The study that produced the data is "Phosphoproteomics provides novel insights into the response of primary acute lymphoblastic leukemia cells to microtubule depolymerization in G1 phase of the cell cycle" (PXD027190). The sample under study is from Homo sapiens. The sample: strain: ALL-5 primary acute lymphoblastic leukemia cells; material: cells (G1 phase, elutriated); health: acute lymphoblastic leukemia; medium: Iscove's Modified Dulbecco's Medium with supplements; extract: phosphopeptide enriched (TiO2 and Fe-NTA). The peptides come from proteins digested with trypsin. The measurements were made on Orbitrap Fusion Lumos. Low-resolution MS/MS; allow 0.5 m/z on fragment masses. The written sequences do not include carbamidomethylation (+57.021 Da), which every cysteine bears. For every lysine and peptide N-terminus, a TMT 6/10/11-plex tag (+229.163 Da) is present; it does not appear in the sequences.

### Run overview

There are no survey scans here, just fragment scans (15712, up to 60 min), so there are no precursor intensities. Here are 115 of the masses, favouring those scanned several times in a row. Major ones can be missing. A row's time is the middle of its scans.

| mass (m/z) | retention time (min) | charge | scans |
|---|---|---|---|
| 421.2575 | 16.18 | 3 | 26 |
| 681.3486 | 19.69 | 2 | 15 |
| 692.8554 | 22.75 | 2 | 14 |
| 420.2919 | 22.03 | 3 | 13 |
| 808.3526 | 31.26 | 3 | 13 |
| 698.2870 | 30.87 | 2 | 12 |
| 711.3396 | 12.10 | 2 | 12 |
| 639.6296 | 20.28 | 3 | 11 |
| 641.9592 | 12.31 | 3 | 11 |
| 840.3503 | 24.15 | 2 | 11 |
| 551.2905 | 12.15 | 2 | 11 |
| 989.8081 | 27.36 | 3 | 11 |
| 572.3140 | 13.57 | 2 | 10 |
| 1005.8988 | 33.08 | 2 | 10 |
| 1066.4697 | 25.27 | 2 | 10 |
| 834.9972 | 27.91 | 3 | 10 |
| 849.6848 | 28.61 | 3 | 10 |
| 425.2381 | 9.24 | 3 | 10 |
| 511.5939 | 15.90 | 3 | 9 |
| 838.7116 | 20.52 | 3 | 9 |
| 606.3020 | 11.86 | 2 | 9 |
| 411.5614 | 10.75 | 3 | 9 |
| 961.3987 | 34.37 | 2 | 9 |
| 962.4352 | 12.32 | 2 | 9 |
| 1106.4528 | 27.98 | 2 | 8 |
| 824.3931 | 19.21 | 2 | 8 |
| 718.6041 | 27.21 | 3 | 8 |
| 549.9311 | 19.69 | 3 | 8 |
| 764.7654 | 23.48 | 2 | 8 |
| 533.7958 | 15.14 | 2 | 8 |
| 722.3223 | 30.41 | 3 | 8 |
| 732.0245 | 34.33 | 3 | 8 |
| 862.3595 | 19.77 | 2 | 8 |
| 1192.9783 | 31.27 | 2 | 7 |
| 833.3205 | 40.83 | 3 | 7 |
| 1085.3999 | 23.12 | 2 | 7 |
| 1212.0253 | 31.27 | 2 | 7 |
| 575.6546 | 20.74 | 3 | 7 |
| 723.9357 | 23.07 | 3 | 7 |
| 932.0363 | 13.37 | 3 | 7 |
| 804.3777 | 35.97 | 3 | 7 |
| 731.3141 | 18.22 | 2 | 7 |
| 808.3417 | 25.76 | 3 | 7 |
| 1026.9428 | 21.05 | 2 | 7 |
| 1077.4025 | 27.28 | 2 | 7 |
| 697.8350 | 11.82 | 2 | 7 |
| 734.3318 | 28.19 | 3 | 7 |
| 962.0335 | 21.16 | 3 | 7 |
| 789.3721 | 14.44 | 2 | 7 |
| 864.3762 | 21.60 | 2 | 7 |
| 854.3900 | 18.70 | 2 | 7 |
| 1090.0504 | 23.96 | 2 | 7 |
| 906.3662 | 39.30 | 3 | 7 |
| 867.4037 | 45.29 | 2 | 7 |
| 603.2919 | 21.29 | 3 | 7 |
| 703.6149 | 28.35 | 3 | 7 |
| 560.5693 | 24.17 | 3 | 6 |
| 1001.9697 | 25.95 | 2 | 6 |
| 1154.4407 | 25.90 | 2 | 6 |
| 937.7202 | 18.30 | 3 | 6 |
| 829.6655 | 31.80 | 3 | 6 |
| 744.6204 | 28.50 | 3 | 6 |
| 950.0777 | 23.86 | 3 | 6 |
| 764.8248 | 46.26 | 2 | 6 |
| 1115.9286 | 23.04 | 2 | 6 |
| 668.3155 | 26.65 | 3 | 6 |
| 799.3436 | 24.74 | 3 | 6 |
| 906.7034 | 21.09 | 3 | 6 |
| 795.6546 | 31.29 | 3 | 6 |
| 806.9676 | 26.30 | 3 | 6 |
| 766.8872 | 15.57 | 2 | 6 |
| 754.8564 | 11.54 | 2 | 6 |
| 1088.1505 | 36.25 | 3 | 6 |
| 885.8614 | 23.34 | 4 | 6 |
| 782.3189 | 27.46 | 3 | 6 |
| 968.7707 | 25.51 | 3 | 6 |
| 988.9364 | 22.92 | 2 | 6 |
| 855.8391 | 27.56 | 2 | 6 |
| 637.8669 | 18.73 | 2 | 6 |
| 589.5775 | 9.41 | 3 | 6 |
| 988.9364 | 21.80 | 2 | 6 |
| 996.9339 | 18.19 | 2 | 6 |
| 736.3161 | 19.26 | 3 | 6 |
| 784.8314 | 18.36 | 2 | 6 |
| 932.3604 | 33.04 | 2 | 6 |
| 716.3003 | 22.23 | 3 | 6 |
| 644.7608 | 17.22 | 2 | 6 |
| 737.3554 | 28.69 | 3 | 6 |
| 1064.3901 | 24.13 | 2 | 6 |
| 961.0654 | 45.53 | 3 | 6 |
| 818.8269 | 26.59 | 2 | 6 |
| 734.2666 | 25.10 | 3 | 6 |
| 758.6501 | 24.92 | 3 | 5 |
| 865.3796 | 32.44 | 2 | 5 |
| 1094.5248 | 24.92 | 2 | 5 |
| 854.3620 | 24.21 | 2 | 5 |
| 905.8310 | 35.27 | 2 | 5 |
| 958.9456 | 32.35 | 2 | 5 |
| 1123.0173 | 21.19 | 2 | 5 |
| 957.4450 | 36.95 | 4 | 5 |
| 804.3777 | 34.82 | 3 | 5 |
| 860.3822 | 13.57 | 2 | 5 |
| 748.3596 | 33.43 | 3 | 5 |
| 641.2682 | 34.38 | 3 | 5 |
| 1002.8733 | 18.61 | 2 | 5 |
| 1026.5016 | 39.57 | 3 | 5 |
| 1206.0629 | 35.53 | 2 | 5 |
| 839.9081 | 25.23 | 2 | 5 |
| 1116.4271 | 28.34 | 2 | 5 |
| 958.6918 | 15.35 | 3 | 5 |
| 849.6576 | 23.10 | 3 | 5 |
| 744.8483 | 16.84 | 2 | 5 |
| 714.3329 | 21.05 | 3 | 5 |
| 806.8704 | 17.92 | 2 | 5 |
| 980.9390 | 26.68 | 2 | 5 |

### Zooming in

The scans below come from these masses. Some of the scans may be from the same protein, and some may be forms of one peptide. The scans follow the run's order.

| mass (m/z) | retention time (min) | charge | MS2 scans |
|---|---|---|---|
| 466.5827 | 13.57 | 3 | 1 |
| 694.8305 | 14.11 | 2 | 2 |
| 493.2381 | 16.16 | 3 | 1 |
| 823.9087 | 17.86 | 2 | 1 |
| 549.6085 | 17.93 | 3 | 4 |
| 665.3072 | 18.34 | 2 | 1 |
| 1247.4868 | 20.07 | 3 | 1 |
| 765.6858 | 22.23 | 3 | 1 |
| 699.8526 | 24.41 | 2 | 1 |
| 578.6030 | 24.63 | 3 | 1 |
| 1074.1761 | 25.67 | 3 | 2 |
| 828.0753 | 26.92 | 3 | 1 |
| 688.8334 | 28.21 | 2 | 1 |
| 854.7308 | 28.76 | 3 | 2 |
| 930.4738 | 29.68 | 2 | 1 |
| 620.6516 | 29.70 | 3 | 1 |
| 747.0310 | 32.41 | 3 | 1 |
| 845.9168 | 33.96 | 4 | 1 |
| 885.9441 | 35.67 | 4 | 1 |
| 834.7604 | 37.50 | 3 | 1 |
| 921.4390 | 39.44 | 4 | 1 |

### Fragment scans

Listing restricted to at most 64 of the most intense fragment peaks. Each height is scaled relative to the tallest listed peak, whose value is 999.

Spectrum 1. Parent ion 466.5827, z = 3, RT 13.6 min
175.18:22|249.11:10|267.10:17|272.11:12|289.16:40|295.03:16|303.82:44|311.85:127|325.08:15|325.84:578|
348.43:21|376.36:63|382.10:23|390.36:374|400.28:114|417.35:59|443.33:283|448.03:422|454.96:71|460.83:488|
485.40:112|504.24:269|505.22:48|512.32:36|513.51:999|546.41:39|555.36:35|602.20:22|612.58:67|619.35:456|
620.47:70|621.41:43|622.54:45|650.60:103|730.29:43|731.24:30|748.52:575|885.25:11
Sequence: LGIHEDSQNR
Match probability: 99%
From: Heat shock protein HSP 90-alpha (HSP90AA1, P07900)
What each peak is:
| m/z | ion |
|---|---|
| 175.18 | y1 |
| 289.16 | y2 |
| 325.84 | b4^2 |
| 390.36 | b5^2 |
| 400.28 | b2 or y3-NH3 |
| 417.35 | y3 |
| 443.33 | y7^2 |
| 448.03 | b6^2 |
| 460.83 | prec-H2O^3 |
| 485.40 | a3 |
| 504.24 | y4 |
| 505.22 | y4 isotope |
| 513.51 | b3 |
| 546.41 | b8-H2O^2 |
| 555.36 | b8^2 |
| 612.58 | b9^2 |
| 619.35 | y5 |
| 620.47 | y5 isotope |
| 622.54 | a4 |
| 650.60 | b4 |
| 748.52 | y6 |

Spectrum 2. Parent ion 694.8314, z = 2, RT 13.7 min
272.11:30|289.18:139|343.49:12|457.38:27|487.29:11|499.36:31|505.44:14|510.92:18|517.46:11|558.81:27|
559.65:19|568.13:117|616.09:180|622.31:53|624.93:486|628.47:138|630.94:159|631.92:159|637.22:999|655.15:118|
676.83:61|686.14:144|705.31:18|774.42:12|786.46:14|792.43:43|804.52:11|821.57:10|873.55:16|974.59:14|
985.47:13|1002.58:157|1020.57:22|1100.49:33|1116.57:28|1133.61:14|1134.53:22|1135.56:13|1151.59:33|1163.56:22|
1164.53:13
Sequence: LRSSMS(ph)ENR
Match probability: 35%
Next best: LRS(ph)SMSENR (35%); LRSS(ph)MSENR (30%)
Same sequence; the site is what is uncertain.
From: IQ motif and SEC7 domain-containing protein 1 (IQSEC1, Q6DN90)
What each peak is (best match):
| m/z | ion |
|---|---|
| 272.11 | y2-NH3 |
| 289.18 | y2 |
| 487.29 | y4-H3PO4 |
| 499.36 | b2 |
| 558.81 | b8-H3PO4^2 |
| 568.13 | y4-NH3 |
| 686.14 | prec-H2O^2 |
| 705.31 | y6-H3PO4 |
| 792.43 | y7-H3PO4 |
| 873.55 | b6-H3PO4 |
| 1002.58 | b7-H3PO4 |
| 1100.49 | b7 |
| 1116.57 | b8-H3PO4 |

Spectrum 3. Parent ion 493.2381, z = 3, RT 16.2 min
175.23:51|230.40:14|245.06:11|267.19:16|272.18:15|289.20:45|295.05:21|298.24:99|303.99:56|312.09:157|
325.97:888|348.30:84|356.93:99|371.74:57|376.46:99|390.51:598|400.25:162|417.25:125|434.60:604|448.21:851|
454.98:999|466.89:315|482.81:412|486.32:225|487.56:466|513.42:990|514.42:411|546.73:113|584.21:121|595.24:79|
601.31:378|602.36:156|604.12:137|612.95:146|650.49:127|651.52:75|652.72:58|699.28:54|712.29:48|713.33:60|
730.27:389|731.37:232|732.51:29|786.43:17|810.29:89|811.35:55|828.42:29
Against scan 1, this peptide measures about 79.97 Da heavier. Shared peaks include that scan's b3, b4, b4^2, b5^2, b6^2, y1, y2 and y3. Moved by the same mass, divided by the ion's charge: that scan's b8^2 to 595.24, y4 to 584.21, y5 to 699.28, y6 to 828.42.
Sequence: LGIHEDS(ph)QNR
Match probability: 99%
From: Heat shock protein HSP 90-alpha (HSP90AA1, P07900)
What each peak is:
| m/z | ion |
|---|---|
| 175.23 | y1 |
| 289.20 | y2 |
| 325.97 | b4^2 |
| 390.51 | b5^2 |
| 400.25 | b2 |
| 417.25 | y3 |
| 448.21 | b6^2 |
| 486.32 | y4-H3PO4 |
| 487.56 | prec-H2O^3 |
| 513.42 | b3 |
| 514.42 | b3 isotope |
| 546.73 | b8-H3PO4^2 |
| 584.21 | y4 |
| 595.24 | b8^2 |
| 601.31 | y5-H3PO4 |
| 602.36 | y5-H3PO4 isotope |
| 650.49 | b4 |
| 699.28 | y5 |
| 810.29 | y6-H2O |
| 811.35 | y6-H2O isotope |
| 828.42 | y6 |

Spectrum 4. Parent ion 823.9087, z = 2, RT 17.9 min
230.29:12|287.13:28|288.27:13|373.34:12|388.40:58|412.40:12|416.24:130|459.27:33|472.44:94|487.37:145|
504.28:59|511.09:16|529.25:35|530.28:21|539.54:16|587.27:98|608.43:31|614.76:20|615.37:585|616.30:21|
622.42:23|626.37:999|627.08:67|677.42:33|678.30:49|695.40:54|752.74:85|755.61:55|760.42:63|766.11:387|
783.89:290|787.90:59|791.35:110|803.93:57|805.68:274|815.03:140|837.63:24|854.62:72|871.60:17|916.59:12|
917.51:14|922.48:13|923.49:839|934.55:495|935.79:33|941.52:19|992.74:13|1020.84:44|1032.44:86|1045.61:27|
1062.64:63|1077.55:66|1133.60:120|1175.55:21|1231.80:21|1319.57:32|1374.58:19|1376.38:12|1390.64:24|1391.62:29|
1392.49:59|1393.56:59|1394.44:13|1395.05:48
Sequence: GEAQPAAS(ph)PGPSLR
Match probability: 99%
From: SH3 and multiple ankyrin repeat domains protein 3 (SHANK3, Q9BYB0)
What each peak is:
| m/z | ion |
|---|---|
| 287.13 | b1 |
| 416.24 | b2 |
| 472.44 | y4 |
| 487.37 | b3 |
| 529.25 | y5 |
| 587.27 | a4 |
| 608.43 | y6-H2O |
| 615.37 | b4 |
| 616.30 | b4 isotope |
| 626.37 | y6 |
| 755.61 | a6 |
| 815.03 | prec-H2O^2 |
| 854.62 | b7 |
| 917.51 | y9-H2O |
| 923.49 | b8-H3PO4 |
| 934.55 | y10-H3PO4 |
| 1020.84 | b9-H3PO4 |
| 1032.44 | y10 |
| 1062.64 | y11-H3PO4 |
| 1077.55 | b10-H3PO4 |
| 1133.60 | y12-H3PO4 |
| 1175.55 | b10 |
| 1231.80 | y12 |

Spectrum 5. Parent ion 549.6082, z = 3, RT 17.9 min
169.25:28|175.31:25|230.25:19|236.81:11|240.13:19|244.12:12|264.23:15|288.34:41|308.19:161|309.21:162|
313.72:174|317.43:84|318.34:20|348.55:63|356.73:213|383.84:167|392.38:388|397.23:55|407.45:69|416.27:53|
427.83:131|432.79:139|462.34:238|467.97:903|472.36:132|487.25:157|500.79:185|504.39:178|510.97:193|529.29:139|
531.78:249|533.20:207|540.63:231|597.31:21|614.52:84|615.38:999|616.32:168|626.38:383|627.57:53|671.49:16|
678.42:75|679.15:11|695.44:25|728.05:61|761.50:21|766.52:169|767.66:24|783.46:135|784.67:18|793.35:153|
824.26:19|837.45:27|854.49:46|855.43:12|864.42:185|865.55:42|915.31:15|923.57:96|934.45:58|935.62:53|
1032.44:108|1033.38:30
Same neutral mass as scan 4, in a different charge state and at about the same time. The peaks in common include that scan's b2, b3, b4, b7, y4, y5, y6 and y10.
Sequence: GEAQPAAS(ph)PGPSLR
Match probability: 99%
From: SH3 and multiple ankyrin repeat domains protein 3 (SHANK3, Q9BYB0)
What each peak is:
| m/z | ion |
|---|---|
| 288.34 | y2 |
| 308.19 | b4^2 |
| 313.72 | y6^2 |
| 356.73 | b5^2 |
| 383.84 | y8-H3PO4^2 |
| 392.38 | b6^2 |
| 397.23 | y7^2 |
| 416.27 | b2 |
| 427.83 | b7^2 |
| 432.79 | y8^2 |
| 462.34 | b8-H3PO4^2 |
| 467.97 | y10-H3PO4^2 or y9^2 |
| 472.36 | y4 |
| 487.25 | b3 |
| 510.97 | b9-H3PO4^2 |
| 529.29 | y5 |
| 531.78 | y11-H3PO4^2 |
| 597.31 | b4-H2O |
| 615.38 | b4 |
| 626.38 | y6 |
| 627.57 | y6 isotope |
| 728.05 | b13-H2O^2 |
| 766.52 | y8-H3PO4 or b6-NH3 |
| 783.46 | b6 |
| 793.35 | y7 |
| 854.49 | b7 |
| 855.43 | b7 isotope |
| 864.42 | y8 |
| 865.55 | y8 isotope |
| 923.57 | b8-H3PO4 |
| 934.45 | y10-H3PO4 |
| 1032.44 | y10 |
| 1033.38 | y10 isotope |

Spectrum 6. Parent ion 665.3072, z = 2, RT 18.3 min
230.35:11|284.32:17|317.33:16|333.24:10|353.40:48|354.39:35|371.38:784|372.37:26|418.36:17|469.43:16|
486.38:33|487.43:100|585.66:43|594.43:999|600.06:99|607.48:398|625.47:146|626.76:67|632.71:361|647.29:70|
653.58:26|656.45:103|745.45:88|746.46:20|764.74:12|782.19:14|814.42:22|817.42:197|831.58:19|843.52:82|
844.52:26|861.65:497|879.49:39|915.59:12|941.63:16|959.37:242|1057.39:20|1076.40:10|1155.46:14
Sequence: STS(ph)MQDPVR
Match probability: 98%
From: SH3 and multiple ankyrin repeat domains protein 3 (SHANK3, Q9BYB0)
What each peak is:
| m/z | ion |
|---|---|
| 317.33 | b1 |
| 353.40 | y3-H2O |
| 371.38 | y3 |
| 372.37 | y3 isotope |
| 418.36 | b2 |
| 486.38 | y4 |
| 487.43 | b3-H3PO4 |
| 656.45 | prec-H2O^2 |
| 745.45 | y6 |
| 746.46 | b5-H3PO4 |
| 814.42 | y7-H3PO4 |
| 861.65 | b6-H3PO4 |
| 915.59 | y8-H3PO4 |
| 959.37 | b6 |

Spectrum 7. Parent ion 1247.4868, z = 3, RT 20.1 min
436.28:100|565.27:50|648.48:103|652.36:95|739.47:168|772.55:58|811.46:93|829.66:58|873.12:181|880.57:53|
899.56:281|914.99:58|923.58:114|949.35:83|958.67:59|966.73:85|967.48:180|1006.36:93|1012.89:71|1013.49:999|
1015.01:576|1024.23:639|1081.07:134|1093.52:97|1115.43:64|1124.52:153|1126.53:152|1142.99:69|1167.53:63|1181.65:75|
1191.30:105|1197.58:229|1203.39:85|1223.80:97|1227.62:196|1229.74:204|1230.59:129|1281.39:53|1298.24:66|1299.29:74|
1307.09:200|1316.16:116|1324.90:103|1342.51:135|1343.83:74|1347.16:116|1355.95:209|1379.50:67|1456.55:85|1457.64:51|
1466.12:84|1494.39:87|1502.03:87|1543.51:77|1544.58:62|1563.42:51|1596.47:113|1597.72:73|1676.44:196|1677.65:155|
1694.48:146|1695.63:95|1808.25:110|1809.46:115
Sequence: SESDYS(ph)DGDNDSINSTSNSNDTINCSSESSSR
Match probability: 60%
Next best: S(ph)ESDYSDGDNDSINSTSNSNDTINCSSESSSR (10%); SES(ph)DYSDGDNDSINSTSNSNDTINCSSESSSR (5%); other (25%)
Same sequence; the site is what is uncertain.
From: IQ motif and SEC7 domain-containing protein 1 (IQSEC1, Q6DN90), if the peptide is right
What each peak is (best match):
| m/z | ion |
|---|---|
| 436.28 | y4 |
| 565.27 | y5 |
| 648.48 | b4 |
| 652.36 | y6 |
| 739.47 | y7 |
| 772.55 | y14^2 |
| 811.46 | b5 |
| 829.66 | y15^2 |
| 873.12 | y16^2 |
| 880.57 | b6-H3PO4 |
| 899.56 | y8 |
| 923.58 | y17^2 |
| 1013.49 | y9 |
| 1015.01 | y19-H2O^2 |
| 1024.23 | y19^2 |
| 1093.52 | b7 |
| 1126.53 | y10 |
| 1142.99 | b19^2 |
| 1167.53 | b9-H3PO4 |
| 1181.65 | y22^2 |
| 1191.30 | b20-H2O^2 |
| 1227.62 | y11 |
| 1229.74 | y23-H2O^2 |
| 1281.39 | b10-H3PO4 |
| 1299.29 | b22-H2O^2 |
| 1324.90 | y25^2 |
| 1342.51 | y12 |
| 1379.50 | b10 |
| 1456.55 | y13 |
| 1457.64 | y13 isotope |
| 1494.39 | b11 |
| 1502.03 | b25^2 |
| 1543.51 | y14 |
| 1544.58 | y14 isotope |
| 1694.48 | b13 |
| 1695.63 | b13 isotope |

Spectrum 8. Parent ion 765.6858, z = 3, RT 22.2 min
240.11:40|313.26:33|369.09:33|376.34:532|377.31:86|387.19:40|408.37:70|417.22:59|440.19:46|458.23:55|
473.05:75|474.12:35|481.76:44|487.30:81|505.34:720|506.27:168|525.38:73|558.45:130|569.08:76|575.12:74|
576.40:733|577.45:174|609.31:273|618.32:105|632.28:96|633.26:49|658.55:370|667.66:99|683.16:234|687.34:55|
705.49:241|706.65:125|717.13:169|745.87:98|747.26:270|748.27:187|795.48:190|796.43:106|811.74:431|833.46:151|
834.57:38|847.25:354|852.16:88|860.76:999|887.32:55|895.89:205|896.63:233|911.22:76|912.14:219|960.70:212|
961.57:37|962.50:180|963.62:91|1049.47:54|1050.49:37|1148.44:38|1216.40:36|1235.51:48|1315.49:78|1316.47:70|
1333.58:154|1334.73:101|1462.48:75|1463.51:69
Sequence: EDSAYGS(ph)QSVEQEAEK
Match probability: 95%
From: Nuclear factor NF-kappa-B p100 subunit (NFKB2, Q00653)
What each peak is:
| m/z | ion |
|---|---|
| 376.34 | y1 |
| 377.31 | y1 isotope |
| 417.22 | y5^2 |
| 481.76 | y6^2 |
| 487.30 | y2-H2O |
| 505.34 | y2 |
| 506.27 | y2 isotope |
| 525.38 | b8-H3PO4^2 |
| 558.45 | y3-H2O |
| 569.08 | b9-H3PO4^2 |
| 575.12 | y8^2 |
| 576.40 | y3 |
| 577.45 | y3 isotope |
| 632.28 | b4 |
| 633.26 | b4 isotope |
| 658.55 | b10-H2O^2 |
| 667.66 | b10^2 |
| 683.16 | b11-H3PO4^2 |
| 687.34 | y4-H2O |
| 705.49 | y4 |
| 706.65 | y4 isotope |
| 747.26 | b12-H3PO4^2 |
| 795.48 | b5 |
| 796.43 | b5 isotope |
| 811.74 | b13-H3PO4^2 |
| 833.46 | y5 |
| 834.57 | y5 isotope |
| 847.25 | b14-H3PO4^2 |
| 860.76 | b13^2 |
| 895.89 | b14^2 |
| 960.70 | b15^2 |
| 962.50 | y6 |
| 963.62 | y6 isotope |
| 1049.47 | b8-H3PO4 |
| 1050.49 | b8-H3PO4 isotope |
| 1235.51 | b10-H3PO4 |
| 1315.49 | b10-H2O |
| 1316.47 | b10-H2O isotope |
| 1333.58 | b10 |
| 1334.73 | b10 isotope |
| 1462.48 | b11 |
| 1463.51 | b11 isotope |

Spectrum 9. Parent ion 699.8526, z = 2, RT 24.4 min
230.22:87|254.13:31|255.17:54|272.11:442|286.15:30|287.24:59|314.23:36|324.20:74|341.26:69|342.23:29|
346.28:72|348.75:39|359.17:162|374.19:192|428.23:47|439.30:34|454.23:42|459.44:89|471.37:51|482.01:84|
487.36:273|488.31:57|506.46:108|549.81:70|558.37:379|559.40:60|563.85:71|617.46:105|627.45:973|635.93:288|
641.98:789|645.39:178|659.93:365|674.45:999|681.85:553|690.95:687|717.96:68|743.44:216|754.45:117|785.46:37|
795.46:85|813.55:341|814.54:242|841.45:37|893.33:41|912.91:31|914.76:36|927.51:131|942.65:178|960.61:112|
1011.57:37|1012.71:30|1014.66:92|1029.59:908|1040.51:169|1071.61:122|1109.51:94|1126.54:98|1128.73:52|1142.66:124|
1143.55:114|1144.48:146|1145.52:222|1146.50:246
Sequence: GSLAS(ph)PAFSPR
Match probability: 95%
Next best: GSLASPAFS(ph)PR (5%)
Same sequence; the site is what is uncertain.
From: SH3 and multiple ankyrin repeat domains protein 3 (SHANK3, Q9BYB0)
What each peak is (best match):
| m/z | ion |
|---|---|
| 254.13 | y2-H2O |
| 255.17 | y2-NH3 |
| 272.11 | y2 |
| 287.24 | b1 |
| 341.26 | y3-H2O |
| 346.28 | a2 |
| 359.17 | y3 |
| 374.19 | b2 |
| 459.44 | a3 |
| 487.36 | b3 |
| 506.46 | y4 |
| 558.37 | b4 |
| 627.45 | b5-H3PO4 |
| 674.45 | y6 |
| 690.95 | prec-H2O^2 |
| 743.44 | y7-H3PO4 |
| 795.46 | b7-H3PO4 |
| 841.45 | y7 |
| 893.33 | b7 |
| 927.51 | y9-H3PO4 |
| 942.65 | b8-H3PO4 |
| 1014.66 | y10-H3PO4 |
| 1029.59 | b9-H3PO4 |
| 1040.51 | b8 |
| 1109.51 | b9-H2O |
| 1126.54 | b10-H3PO4 |

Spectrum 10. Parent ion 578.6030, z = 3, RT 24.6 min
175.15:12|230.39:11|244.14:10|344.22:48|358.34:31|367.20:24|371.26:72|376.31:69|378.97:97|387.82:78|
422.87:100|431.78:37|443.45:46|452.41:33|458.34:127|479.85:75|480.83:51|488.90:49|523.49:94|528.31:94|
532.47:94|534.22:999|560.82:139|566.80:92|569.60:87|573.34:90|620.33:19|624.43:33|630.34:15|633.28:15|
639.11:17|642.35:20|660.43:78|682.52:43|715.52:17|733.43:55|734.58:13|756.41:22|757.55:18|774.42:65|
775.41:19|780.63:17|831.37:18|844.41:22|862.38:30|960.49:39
Sequence: FSS(ph)SIENSDSPVR
Match probability: 40%
Next best: FSSS(ph)IENSDSPVR (35%); FS(ph)SSIENSDSPVR (25%)
Same sequence; the site is what is uncertain.
From: Supervillin (SVIL, O95425)
What each peak is (best match):
| m/z | ion |
|---|---|
| 175.15 | y1 |
| 371.26 | y3 |
| 378.97 | y7-H2O^2 |
| 387.82 | y7^2 |
| 431.78 | b6-H3PO4^2 |
| 452.41 | y8^2 |
| 458.34 | y4 |
| 488.90 | b7-H3PO4^2 |
| 532.47 | b8-H3PO4^2 |
| 573.34 | y5 |
| 620.33 | b4-H3PO4 |
| 642.35 | y6-H2O |
| 660.43 | y6 |
| 733.43 | b5-H3PO4 |
| 734.58 | b5-H3PO4 isotope |
| 756.41 | y7-H2O |
| 774.42 | y7 |
| 775.41 | y7 isotope |
| 960.49 | b6 |

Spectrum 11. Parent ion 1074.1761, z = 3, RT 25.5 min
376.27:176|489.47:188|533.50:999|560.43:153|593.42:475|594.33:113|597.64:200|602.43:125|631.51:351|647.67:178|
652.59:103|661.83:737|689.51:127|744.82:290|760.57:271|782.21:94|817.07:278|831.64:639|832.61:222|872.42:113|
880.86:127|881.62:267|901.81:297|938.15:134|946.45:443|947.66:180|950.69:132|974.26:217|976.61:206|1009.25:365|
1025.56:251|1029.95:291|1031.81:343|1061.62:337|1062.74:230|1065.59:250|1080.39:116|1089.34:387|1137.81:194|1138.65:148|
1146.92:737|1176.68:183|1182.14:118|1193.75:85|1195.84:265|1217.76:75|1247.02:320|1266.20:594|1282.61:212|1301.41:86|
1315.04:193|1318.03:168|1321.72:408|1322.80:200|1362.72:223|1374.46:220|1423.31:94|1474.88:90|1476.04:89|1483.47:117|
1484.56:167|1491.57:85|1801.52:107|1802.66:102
Sequence: FTDKDQQPSGS(ph)EGEDDDAEAALK
Match probability: 60%
Next best: FTDKDQQPS(ph)GSEGEDDDAEAALK (40%)
Same sequence; the site is what is uncertain.
From: THUMP domain-containing protein 1 (THUMPD1, Q9NXG2)
What each peak is (best match):
| m/z | ion |
|---|---|
| 376.27 | y1 |
| 489.47 | y2 |
| 533.50 | b5^2 |
| 560.43 | y3 |
| 593.42 | b3 |
| 594.33 | b3 isotope |
| 597.64 | b6^2 |
| 631.51 | y4 |
| 661.83 | b7^2 |
| 760.57 | y5 |
| 782.21 | b10^2 |
| 831.64 | y6 |
| 832.61 | y6 isotope |
| 880.86 | b12-H3PO4^2 |
| 901.81 | y15^2 or y16-H3PO4^2 |
| 946.45 | y7 |
| 950.69 | b4 or y16^2 |
| 974.26 | b14-H3PO4^2 |
| 1031.81 | b15-H3PO4^2 |
| 1061.62 | y8 |
| 1062.74 | y8 isotope |
| 1065.59 | b5 |
| 1080.39 | b15^2 |
| 1089.34 | b16-H3PO4^2 |
| 1146.92 | b17-H3PO4^2 |
| 1176.68 | y9 |
| 1182.14 | b18-H3PO4^2 |
| 1193.75 | b6 |
| 1195.84 | b17^2 |
| 1247.02 | b19-H3PO4^2 |
| 1315.04 | y20^2 |
| 1318.03 | b21-H3PO4^2 |
| 1321.72 | b7 |
| 1322.80 | b7 isotope |
| 1362.72 | y11 |
| 1374.46 | b22-H3PO4^2 |
| 1491.57 | y12 |

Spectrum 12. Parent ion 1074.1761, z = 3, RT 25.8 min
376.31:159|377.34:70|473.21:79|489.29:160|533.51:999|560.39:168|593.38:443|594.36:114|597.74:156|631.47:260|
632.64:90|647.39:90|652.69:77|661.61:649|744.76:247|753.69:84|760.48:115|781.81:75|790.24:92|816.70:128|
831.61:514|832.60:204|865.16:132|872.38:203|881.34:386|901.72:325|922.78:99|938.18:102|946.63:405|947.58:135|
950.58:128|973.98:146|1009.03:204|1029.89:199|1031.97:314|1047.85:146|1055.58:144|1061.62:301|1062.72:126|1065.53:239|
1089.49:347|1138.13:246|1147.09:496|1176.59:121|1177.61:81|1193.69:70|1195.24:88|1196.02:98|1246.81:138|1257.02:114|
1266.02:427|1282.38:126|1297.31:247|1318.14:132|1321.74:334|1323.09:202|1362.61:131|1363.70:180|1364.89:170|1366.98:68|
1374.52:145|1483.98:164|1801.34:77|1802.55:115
Sequence: FTDKDQQPSGS(ph)EGEDDDAEAALK
Match probability: 85%
Next best: FTDKDQQPS(ph)GSEGEDDDAEAALK (15%)
Same sequence; the site is what is uncertain.
From: THUMP domain-containing protein 1 (THUMPD1, Q9NXG2)
What each peak is (best match):
| m/z | ion |
|---|---|
| 376.31 | y1 |
| 489.29 | y2 |
| 533.51 | b5^2 |
| 560.39 | y3 |
| 593.38 | b3 |
| 594.36 | b3 isotope |
| 631.47 | y4 |
| 632.64 | y4 isotope |
| 661.61 | b7^2 |
| 753.69 | b9^2 |
| 760.48 | y5 |
| 781.81 | b10^2 |
| 816.70 | b11-H3PO4^2 |
| 831.61 | y6 |
| 832.60 | y6 isotope |
| 881.34 | b12-H3PO4^2 |
| 901.72 | y15^2 or y16-H3PO4^2 |
| 946.63 | y7 |
| 947.58 | y7 isotope |
| 950.58 | b4 or y16^2 |
| 973.98 | b14-H3PO4^2 |
| 1031.97 | b15-H3PO4^2 |
| 1061.62 | y8 |
| 1062.72 | y8 isotope |
| 1065.53 | b5 |
| 1089.49 | b16-H3PO4^2 |
| 1138.13 | b16^2 |
| 1176.59 | y9 |
| 1177.61 | y9 isotope |
| 1193.69 | b6 |
| 1246.81 | b19-H3PO4^2 |
| 1282.38 | b20-H3PO4^2 |
| 1321.74 | b7 |
| 1362.61 | y11 |
| 1366.98 | b21^2 |
| 1374.52 | b22-H3PO4^2 |

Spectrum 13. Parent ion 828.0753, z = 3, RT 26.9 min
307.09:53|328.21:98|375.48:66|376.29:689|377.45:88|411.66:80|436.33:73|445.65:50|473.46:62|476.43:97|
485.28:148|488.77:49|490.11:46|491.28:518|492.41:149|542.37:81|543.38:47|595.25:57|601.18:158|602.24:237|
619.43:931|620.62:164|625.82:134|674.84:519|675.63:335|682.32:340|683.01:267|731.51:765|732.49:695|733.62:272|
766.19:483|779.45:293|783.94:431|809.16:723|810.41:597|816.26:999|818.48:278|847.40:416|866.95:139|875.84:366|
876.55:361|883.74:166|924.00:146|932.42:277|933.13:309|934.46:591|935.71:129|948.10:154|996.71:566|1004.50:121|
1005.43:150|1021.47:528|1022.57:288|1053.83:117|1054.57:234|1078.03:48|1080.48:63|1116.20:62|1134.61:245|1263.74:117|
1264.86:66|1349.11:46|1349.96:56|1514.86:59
Sequence: S(ph)RSLSESYELSSDLQDK
Match probability: 35%
Next best: SRS(ph)LSESYELSSDLQDK (35%); SRSLS(ph)ESYELSSDLQDK (25%)
Same sequence; the site is what is uncertain.
From: IQ motif and SEC7 domain-containing protein 1 (IQSEC1, Q6DN90)
What each peak is (best match):
| m/z | ion |
|---|---|
| 328.21 | b4-H3PO4^2 |
| 376.29 | y1 |
| 377.45 | y1 isotope |
| 436.33 | b6-H3PO4^2 |
| 473.46 | y2-H2O |
| 485.28 | b6^2 |
| 491.28 | y2 |
| 492.41 | y2 isotope |
| 542.37 | b3-H3PO4 |
| 601.18 | b8-H2O^2 or y3-H2O |
| 619.43 | y3 |
| 620.62 | y3 isotope |
| 625.82 | b9-H3PO4^2 |
| 674.84 | b9^2 |
| 682.32 | b10-H3PO4^2 |
| 731.51 | b10^2 |
| 818.48 | b12^2 |
| 847.40 | y5 |
| 866.95 | b13-H2O^2 |
| 875.84 | b13^2 |
| 883.74 | b14-H3PO4^2 |
| 932.42 | b14^2 |
| 934.46 | y6 |
| 996.71 | b15^2 |
| 1004.50 | y7-NH3 |
| 1005.43 | b16-H3PO4^2 |
| 1021.47 | y7 |
| 1022.57 | y7 isotope |
| 1053.83 | b16^2 |
| 1134.61 | y8 |
| 1263.74 | y9 |
| 1264.86 | y9 isotope |

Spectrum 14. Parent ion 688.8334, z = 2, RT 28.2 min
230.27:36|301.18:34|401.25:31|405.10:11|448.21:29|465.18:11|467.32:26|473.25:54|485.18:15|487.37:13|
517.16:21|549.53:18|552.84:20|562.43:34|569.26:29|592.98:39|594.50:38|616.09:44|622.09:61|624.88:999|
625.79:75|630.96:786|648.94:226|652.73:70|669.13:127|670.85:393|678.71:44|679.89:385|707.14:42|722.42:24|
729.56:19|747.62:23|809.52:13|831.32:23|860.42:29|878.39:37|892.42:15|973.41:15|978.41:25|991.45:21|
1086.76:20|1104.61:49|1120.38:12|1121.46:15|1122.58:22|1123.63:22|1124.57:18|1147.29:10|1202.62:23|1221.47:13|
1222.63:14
Sequence: AFNCSS(ph)LLR
Match probability: 85%
Next best: other (15%)
From: Zinc finger protein 600 (ZNF600, Q6ZNG1) (or a close relative)
What each peak is:
| m/z | ion |
|---|---|
| 301.18 | b1 |
| 401.25 | y3 |
| 448.21 | b2 |
| 562.43 | b3 |
| 679.89 | prec-H2O^2 |
| 722.42 | b4 |
| 831.32 | y7-H3PO4 |
| 878.39 | b6-H3PO4 |
| 978.41 | y8-H3PO4 |
| 991.45 | b7-H3PO4 |
| 1104.61 | b8-H3PO4 |
| 1202.62 | b8 |

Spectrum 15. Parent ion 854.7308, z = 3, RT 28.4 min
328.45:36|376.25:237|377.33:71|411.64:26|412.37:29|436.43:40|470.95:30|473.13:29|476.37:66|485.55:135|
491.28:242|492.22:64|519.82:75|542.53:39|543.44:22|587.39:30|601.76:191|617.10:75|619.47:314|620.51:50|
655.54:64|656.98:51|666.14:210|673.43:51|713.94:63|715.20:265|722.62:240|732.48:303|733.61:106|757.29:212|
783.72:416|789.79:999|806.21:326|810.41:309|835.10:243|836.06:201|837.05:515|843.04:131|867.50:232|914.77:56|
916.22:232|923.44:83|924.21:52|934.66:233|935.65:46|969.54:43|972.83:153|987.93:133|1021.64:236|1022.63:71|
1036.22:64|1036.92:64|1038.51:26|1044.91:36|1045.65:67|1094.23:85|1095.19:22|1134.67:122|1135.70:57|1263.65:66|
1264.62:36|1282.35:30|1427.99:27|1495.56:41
Sequence: S(ph)RSLS(ph)ESYELSSDLQDK
Match probability: 25%
Next best: SRS(ph)LS(ph)ESYELSSDLQDK (25%); S(ph)RSLSES(ph)YELSSDLQDK (20%); SRSLS(ph)ES(ph)YELSSDLQDK (15%); other (15%)
Same sequence; the site is what is uncertain.
From: IQ motif and SEC7 domain-containing protein 1 (IQSEC1, Q6DN90)
What each peak is (best match):
| m/z | ion |
|---|---|
| 328.45 | b4-H3PO4^2 |
| 376.25 | y1 |
| 411.64 | b5-H3PO4^2 |
| 476.37 | b6-H3PO4^2 |
| 491.28 | y2 |
| 492.22 | y2 isotope |
| 519.82 | b7-H3PO4^2 |
| 542.53 | b3-H3PO4 |
| 601.76 | b8-H3PO4^2 |
| 619.47 | y3 |
| 620.51 | y3 isotope |
| 655.54 | b4-H3PO4 |
| 666.14 | b9-H3PO4^2 |
| 713.94 | y10^2 |
| 715.20 | b9^2 |
| 722.62 | b10-H3PO4^2 |
| 732.48 | y4 |
| 733.61 | y4 isotope |
| 757.29 | y11^2 |
| 806.21 | b11-H2O^2 |
| 916.22 | b13^2 |
| 923.44 | b14-H3PO4^2 |
| 934.66 | y6 |
| 935.65 | y6 isotope |
| 972.83 | b14^2 |
| 987.93 | b15-H3PO4^2 |
| 1021.64 | y7 |
| 1022.63 | y7 isotope |
| 1038.51 | b7-H3PO4 |
| 1044.91 | b16-H3PO4^2 |
| 1094.23 | b16^2 |
| 1134.67 | y8 |
| 1135.70 | y8 isotope |
| 1263.65 | y9 |
| 1264.62 | y9 isotope |

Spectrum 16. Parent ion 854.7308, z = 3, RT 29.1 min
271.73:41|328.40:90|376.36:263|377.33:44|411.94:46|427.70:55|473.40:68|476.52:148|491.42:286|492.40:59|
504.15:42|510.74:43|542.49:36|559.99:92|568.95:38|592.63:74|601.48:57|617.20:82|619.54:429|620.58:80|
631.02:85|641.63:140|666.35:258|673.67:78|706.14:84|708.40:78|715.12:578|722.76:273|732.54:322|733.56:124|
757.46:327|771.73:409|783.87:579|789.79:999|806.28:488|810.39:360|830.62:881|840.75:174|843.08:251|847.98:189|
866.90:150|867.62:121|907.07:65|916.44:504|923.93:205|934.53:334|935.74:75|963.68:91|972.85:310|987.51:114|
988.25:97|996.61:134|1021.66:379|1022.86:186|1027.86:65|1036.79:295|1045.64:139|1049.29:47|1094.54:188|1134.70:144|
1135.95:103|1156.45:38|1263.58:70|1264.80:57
Sequence: SRS(ph)LS(ph)ESYELSSDLQDK
Match probability: 50%
Next best: S(ph)RSLS(ph)ESYELSSDLQDK (30%); other (20%)
Same sequence; the site is what is uncertain.
From: IQ motif and SEC7 domain-containing protein 1 (IQSEC1, Q6DN90)
What each peak is (best match):
| m/z | ion |
|---|---|
| 271.73 | b3-H3PO4^2 |
| 328.40 | b4-H3PO4^2 |
| 376.36 | y1 |
| 411.94 | b5-H3PO4^2 |
| 476.52 | b6-H3PO4^2 |
| 491.42 | y2 |
| 492.40 | y2 isotope |
| 542.49 | b3-H3PO4 |
| 568.95 | b7^2 |
| 619.54 | y3 |
| 620.58 | y3 isotope |
| 715.12 | b9^2 |
| 722.76 | b10-H3PO4^2 |
| 732.54 | y4 |
| 733.56 | y4 isotope |
| 757.46 | y11^2 |
| 771.73 | b10^2 |
| 866.90 | b13-H3PO4^2 |
| 907.07 | b13-H2O^2 |
| 934.53 | y6 |
| 963.68 | b14-H2O^2 |
| 972.85 | b14^2 |
| 987.51 | b15-H3PO4^2 |
| 996.61 | y15-H3PO4^2 |
| 1021.66 | y7 |
| 1036.79 | b15^2 or y15-H2O^2 |
| 1045.64 | y15^2 |
| 1134.70 | y8 |

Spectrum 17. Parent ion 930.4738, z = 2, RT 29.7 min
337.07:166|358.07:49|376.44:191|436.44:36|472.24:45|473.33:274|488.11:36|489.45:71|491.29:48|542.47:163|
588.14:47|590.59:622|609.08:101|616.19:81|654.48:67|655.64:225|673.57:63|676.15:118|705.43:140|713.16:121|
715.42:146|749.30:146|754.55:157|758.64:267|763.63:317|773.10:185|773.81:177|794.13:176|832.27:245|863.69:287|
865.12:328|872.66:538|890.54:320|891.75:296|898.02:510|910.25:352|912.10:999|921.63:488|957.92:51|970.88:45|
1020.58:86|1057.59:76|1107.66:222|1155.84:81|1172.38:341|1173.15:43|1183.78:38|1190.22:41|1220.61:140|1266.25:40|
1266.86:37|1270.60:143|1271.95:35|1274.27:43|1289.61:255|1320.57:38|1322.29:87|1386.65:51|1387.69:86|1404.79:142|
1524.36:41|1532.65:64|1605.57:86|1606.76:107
Sequence: QDS(ph)LSSEVDTLK
Match probability: 85%
Next best: QDSLS(ph)SEVDTLK (15%)
Same sequence; the site is what is uncertain.
From: Golgin subfamily A member 3 (GOLGA3, Q08378)
What each peak is (best match):
| m/z | ion |
|---|---|
| 376.44 | y1 |
| 473.33 | b2 |
| 489.45 | y2 |
| 542.47 | b3-H3PO4 |
| 590.59 | y3 |
| 655.64 | b4-H3PO4 |
| 705.43 | y4 |
| 921.63 | prec-H2O^2 |
| 1020.58 | y7 |
| 1057.59 | b8-H3PO4 |
| 1107.66 | y8 |
| 1155.84 | b8 |
| 1220.61 | y9 |
| 1270.60 | b9 |
| 1289.61 | y10-H3PO4 |
| 1386.65 | b11-H3PO4 |
| 1387.69 | y10 |
| 1404.79 | y11-H3PO4 |

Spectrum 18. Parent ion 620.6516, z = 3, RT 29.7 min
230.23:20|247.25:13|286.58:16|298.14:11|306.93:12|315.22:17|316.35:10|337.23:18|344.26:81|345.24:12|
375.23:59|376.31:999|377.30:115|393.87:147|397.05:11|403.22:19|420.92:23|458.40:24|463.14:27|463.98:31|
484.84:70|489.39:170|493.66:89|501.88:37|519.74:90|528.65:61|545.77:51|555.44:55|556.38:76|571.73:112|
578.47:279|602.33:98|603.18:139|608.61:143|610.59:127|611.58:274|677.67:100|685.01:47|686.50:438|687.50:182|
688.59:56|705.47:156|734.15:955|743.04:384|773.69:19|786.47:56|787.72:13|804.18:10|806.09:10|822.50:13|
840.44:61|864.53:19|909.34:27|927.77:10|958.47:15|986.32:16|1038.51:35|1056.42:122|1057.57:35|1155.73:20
Same neutral mass as scan 17, at another charge and at about the same time. The peaks in common include scan 17's b8, y1, y2 and y4.
Sequence: QDS(ph)LSSEVDTLK
Match probability: 80%
Next best: QDSLS(ph)SEVDTLK (15%)
Same sequence; the site is what is uncertain.
From: Golgin subfamily A member 3 (GOLGA3, Q08378)
What each peak is (best match):
| m/z | ion |
|---|---|
| 376.31 | y1 |
| 377.30 | y1 isotope |
| 458.40 | y6-H2O^2 |
| 489.39 | y2 |
| 501.88 | y7-H2O^2 |
| 519.74 | b7-H2O^2 |
| 578.47 | b8^2 |
| 602.33 | y9-NH3^2 or y9-H2O^2 |
| 686.50 | b10^2 |
| 705.47 | y4 |
| 734.15 | b11-H2O^2 |
| 743.04 | b11^2 |
| 786.47 | y5-H2O |
| 840.44 | b5 |
| 909.34 | b6-H2O |
| 958.47 | b7-H3PO4 |
| 1038.51 | b7-H2O |
| 1056.42 | b7 |
| 1155.73 | b8 |

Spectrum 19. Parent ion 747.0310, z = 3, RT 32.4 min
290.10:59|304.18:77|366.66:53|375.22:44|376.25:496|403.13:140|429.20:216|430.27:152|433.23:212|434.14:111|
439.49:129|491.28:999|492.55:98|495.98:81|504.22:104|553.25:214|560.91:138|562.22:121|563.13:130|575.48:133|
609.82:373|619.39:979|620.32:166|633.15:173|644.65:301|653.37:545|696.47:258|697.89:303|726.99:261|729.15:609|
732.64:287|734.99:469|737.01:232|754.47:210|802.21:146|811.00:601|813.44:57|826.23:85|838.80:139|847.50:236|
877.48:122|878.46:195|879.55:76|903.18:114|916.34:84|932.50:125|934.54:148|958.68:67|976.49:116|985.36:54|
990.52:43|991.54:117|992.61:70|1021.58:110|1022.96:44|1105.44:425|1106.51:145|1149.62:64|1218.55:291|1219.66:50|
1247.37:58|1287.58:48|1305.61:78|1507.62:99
Sequence: SLS(ph)ESYELSSDLQDK
Match probability: 50%
Next best: S(ph)LSESYELSSDLQDK (25%); SLSES(ph)YELSSDLQDK (20%)
Same sequence; the site is what is uncertain.
From: IQ motif and SEC7 domain-containing protein 1 (IQSEC1, Q6DN90)
What each peak is (best match):
| m/z | ion |
|---|---|
| 366.66 | y4^2 |
| 376.25 | y1 |
| 491.28 | y2 |
| 504.22 | b7-H3PO4^2 |
| 553.25 | b7^2 |
| 560.91 | b8-H3PO4^2 |
| 609.82 | b8^2 |
| 619.39 | y3 |
| 620.32 | y3 isotope |
| 653.37 | b9^2 |
| 754.47 | b11^2 |
| 811.00 | b12^2 |
| 813.44 | b5 |
| 826.23 | b13-H3PO4^2 |
| 847.50 | y5 |
| 878.46 | b6-H3PO4 |
| 879.55 | b6-H3PO4 isotope |
| 932.50 | b14^2 |
| 934.54 | y6 |
| 976.49 | b6 |
| 1021.58 | y7 |
| 1105.44 | b7 |
| 1106.51 | b7 isotope |
| 1218.55 | b8 |
| 1219.66 | b8 isotope |
| 1287.58 | b9-H2O |
| 1305.61 | b9 |
| 1507.62 | b11 |

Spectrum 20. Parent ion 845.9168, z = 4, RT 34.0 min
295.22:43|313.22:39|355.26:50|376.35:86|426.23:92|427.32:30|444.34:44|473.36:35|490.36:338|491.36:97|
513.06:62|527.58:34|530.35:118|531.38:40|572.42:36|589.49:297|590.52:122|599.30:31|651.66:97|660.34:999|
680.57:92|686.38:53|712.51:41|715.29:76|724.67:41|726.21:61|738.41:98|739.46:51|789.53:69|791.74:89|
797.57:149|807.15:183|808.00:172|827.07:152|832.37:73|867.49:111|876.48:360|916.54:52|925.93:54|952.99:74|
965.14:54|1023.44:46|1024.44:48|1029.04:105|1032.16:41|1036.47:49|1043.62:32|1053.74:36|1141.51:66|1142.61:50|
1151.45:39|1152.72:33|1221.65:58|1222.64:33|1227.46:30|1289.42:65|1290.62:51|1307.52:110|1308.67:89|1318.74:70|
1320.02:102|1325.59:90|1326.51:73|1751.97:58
Sequence: NWPS(ph)LEDSSPQEAPSQPPATYSLVNK
Match probability: 85%
Next best: other (15%)
From: SLP adapter and CSK-interacting membrane protein (SCIMP, Q6UWF3)
What each peak is:
| m/z | ion |
|---|---|
| 295.22 | y3^2 |
| 376.35 | y1 |
| 473.36 | y2-NH3 |
| 490.36 | y2 |
| 491.36 | y2 isotope |
| 530.35 | b2 |
| 531.38 | b2 isotope |
| 572.42 | y3-NH3 |
| 589.49 | y3 |
| 590.52 | y3 isotope |
| 660.34 | y10^2 |
| 789.53 | y5 |
| 807.15 | y13-H2O^2 |
| 827.07 | b13-H3PO4^2 |
| 1029.04 | y17^2 |
| 1036.47 | b6 |
| 1053.74 | y7 |
| 1151.45 | b7 |
| 1307.52 | b9-H2O |
| 1308.67 | b9-H2O isotope |
| 1318.74 | y10 |
| 1325.59 | b9 |
| 1326.51 | b9 isotope |

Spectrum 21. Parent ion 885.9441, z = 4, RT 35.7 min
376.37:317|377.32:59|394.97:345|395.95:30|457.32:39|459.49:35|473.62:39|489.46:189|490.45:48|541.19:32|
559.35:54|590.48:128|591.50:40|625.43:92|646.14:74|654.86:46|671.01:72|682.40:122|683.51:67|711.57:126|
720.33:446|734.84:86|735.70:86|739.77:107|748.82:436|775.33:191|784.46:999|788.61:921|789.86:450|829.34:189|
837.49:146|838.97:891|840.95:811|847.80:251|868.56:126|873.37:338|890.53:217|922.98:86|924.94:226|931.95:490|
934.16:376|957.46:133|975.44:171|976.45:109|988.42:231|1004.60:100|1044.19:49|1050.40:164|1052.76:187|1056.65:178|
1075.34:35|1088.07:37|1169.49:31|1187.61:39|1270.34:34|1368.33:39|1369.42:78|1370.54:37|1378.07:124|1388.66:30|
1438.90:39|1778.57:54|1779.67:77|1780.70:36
Sequence: QVSVTNDGS(ph)QLGALVSPECGDLSEPTTLK
Match probability: 60%
Next best: QVS(ph)VTNDGSQLGALVSPECGDLSEPTTLK (20%); other (20%)
Same sequence; the site is what is uncertain.
From: IQ motif and SEC7 domain-containing protein 1 (IQSEC1, Q6DN90)
What each peak is (best match):
| m/z | ion |
|---|---|
| 376.37 | y1 |
| 377.32 | y1 isotope |
| 394.97 | y5^2 |
| 457.32 | b2 |
| 459.49 | y6^2 |
| 489.46 | y2 |
| 490.45 | y2 isotope |
| 559.35 | y8^2 |
| 590.48 | y3 |
| 591.50 | y3 isotope |
| 625.43 | b4-H2O |
| 788.61 | y5 |
| 789.86 | y12^2 |
| 924.94 | b16-H2O^2 or b16-NH3^2 |
| 931.95 | y15^2 |
| 988.42 | y16^2 |
| 1004.60 | y7 |
| 1368.33 | b24-H2O^2 |
| 1438.90 | b11 |

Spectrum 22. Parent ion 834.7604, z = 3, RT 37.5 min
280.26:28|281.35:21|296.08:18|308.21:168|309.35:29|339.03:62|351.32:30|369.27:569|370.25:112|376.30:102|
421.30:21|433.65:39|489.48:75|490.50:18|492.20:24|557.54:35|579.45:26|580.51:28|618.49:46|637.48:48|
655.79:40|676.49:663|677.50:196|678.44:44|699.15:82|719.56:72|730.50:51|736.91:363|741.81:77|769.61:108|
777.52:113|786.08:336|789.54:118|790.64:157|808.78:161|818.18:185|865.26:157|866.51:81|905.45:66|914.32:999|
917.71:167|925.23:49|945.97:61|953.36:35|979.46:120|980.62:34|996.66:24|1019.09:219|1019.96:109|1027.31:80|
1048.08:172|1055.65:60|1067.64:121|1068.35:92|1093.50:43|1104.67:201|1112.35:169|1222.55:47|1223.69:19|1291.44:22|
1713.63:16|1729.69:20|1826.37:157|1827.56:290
Sequence: MYENVLNES(ph)PVQLPPLPPR
Match probability: 99%
From: SLP adapter and CSK-interacting membrane protein (SCIMP, Q6UWF3)
What each peak is:
| m/z | ion |
|---|---|
| 339.03 | y6^2 |
| 351.32 | y3-H2O |
| 369.27 | y3 |
| 370.25 | y3 isotope |
| 557.54 | y10^2 |
| 579.45 | y5 |
| 676.49 | y6 |
| 677.50 | y6 isotope |
| 789.54 | y7 |
| 808.78 | b12-H3PO4^2 |
| 865.26 | b13-H3PO4^2 |
| 866.51 | b5 |
| 914.32 | b13^2 |
| 917.71 | y8 |
| 979.46 | b6 |
| 980.62 | b6 isotope |
| 1093.50 | b7 |
| 1222.55 | b8 |
| 1223.69 | b8 isotope |
| 1713.63 | b12 |

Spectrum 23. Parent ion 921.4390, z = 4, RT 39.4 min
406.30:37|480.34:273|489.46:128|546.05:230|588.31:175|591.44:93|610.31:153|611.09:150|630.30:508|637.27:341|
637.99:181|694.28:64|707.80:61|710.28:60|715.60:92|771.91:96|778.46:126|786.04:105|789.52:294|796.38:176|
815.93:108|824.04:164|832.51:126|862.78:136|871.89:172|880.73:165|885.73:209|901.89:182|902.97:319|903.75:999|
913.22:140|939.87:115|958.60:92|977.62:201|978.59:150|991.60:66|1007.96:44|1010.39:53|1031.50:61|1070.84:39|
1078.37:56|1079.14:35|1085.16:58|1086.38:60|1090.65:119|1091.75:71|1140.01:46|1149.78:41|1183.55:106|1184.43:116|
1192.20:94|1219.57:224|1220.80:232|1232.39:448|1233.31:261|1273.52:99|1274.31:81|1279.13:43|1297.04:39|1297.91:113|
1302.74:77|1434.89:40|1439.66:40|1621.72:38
Sequence: TVSIPSYIEPEDDYDDVEIPANTEKAS(ph)F
Match probability: 75%
Next best: TVSIPSYIEPEDDYDDVEIPANT(ph)EKASF (15%)
Same sequence; the site is what is uncertain.
From: SLP adapter and CSK-interacting membrane protein (SCIMP, Q6UWF3)
What each peak is (best match):
| m/z | ion |
|---|---|
| 588.31 | y9-H3PO4^2 |
| 610.31 | b9^2 |
| 630.30 | b4 |
| 637.27 | y9^2 |
| 796.38 | b6-H2O |
| 977.62 | b15^2 or b7 |
| 991.60 | y6 |
| 1078.37 | y8-H3PO4 |
| 1090.65 | b8 |
| 1091.75 | b8 isotope |
| 1140.01 | b18-H2O^2 |
| 1183.55 | y19-H3PO4^2 |
| 1184.43 | y18^2 |
| 1219.57 | b9 |
| 1232.39 | y19^2 |
| 1273.52 | y9 |
| 1297.04 | y20^2 |
| 1434.89 | y22^2 |

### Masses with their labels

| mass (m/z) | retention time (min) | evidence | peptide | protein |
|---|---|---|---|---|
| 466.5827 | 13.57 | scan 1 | LGIHEDSQNR | HSP90AA1 |
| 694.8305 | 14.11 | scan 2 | LRSSMS(ph)ENR (site uncertain) | IQSEC1 |
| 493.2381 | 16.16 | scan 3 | LGIHEDS(ph)QNR | HSP90AA1 |
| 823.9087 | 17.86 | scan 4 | GEAQPAAS(ph)PGPSLR | SHANK3 |
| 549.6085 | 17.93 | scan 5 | GEAQPAAS(ph)PGPSLR | SHANK3 |
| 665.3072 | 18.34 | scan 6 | STS(ph)MQDPVR | SHANK3 |
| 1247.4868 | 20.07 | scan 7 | SESDYS(ph)DGDNDSINSTSNSNDTINCSSESSSR (uncertain) | IQSEC1, if the peptide is right |
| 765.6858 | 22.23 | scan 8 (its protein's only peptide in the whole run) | EDSAYGS(ph)QSVEQEAEK | NFKB2 (rests on one peptide) |
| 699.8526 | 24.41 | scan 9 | GSLAS(ph)PAFSPR (site uncertain) | SHANK3 |
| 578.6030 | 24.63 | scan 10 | FSS(ph)SIENSDSPVR (site uncertain) | SVIL |
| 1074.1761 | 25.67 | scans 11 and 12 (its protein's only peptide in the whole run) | FTDKDQQPSGS(ph)EGEDDDAEAALK (site uncertain) | THUMPD1 (rests on one peptide) |
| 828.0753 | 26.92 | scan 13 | S(ph)RSLSESYELSSDLQDK (site uncertain) | IQSEC1 |
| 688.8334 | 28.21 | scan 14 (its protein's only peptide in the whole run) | AFNCSS(ph)LLR | ZNF600 (or a close relative) (rests on one peptide) |
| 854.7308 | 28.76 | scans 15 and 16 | SRS(ph)LS(ph)ESYELSSDLQDK (site uncertain) | IQSEC1 |
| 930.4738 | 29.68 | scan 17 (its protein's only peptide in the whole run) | QDS(ph)LSSEVDTLK (site uncertain) | GOLGA3 (rests on one peptide) |
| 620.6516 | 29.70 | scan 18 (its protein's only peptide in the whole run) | QDS(ph)LSSEVDTLK (site uncertain) | GOLGA3 (rests on one peptide) |
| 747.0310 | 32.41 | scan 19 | SLS(ph)ESYELSSDLQDK (site uncertain) | IQSEC1 |
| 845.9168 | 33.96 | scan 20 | NWPS(ph)LEDSSPQEAPSQPPATYSLVNK | SCIMP |
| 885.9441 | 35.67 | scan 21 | QVSVTNDGS(ph)QLGALVSPECGDLSEPTTLK (site uncertain) | IQSEC1 |
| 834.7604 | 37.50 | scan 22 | MYENVLNES(ph)PVQLPPLPPR | SCIMP |
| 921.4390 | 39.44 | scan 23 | TVSIPSYIEPEDDYDDVEIPANTEKAS(ph)F (site uncertain) | SCIMP |

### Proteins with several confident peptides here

- Scans 2, 13, 15, 16, 19 and 21: 4 peptides of IQ motif and SEC7 domain-containing protein 1 (IQSEC1, Q6DN90). These scans cover residues 103-119, 157-165 and 196-224 of its 963 residues. Scan 7 may belong here too.
- Scans 4, 5, 6 and 9: 3 peptides of SH3 and multiple ankyrin repeat domains protein 3 (SHANK3, Q9BYB0). These scans cover residues 456-469, 875-883 and 1229-1239 of its 1806 residues.
- Scans 20, 22 and 23: 3 peptides of SLP adapter and CSK-interacting membrane protein (SCIMP, Q6UWF3). These scans cover residues 68-112 and 118-145 of its 145 residues.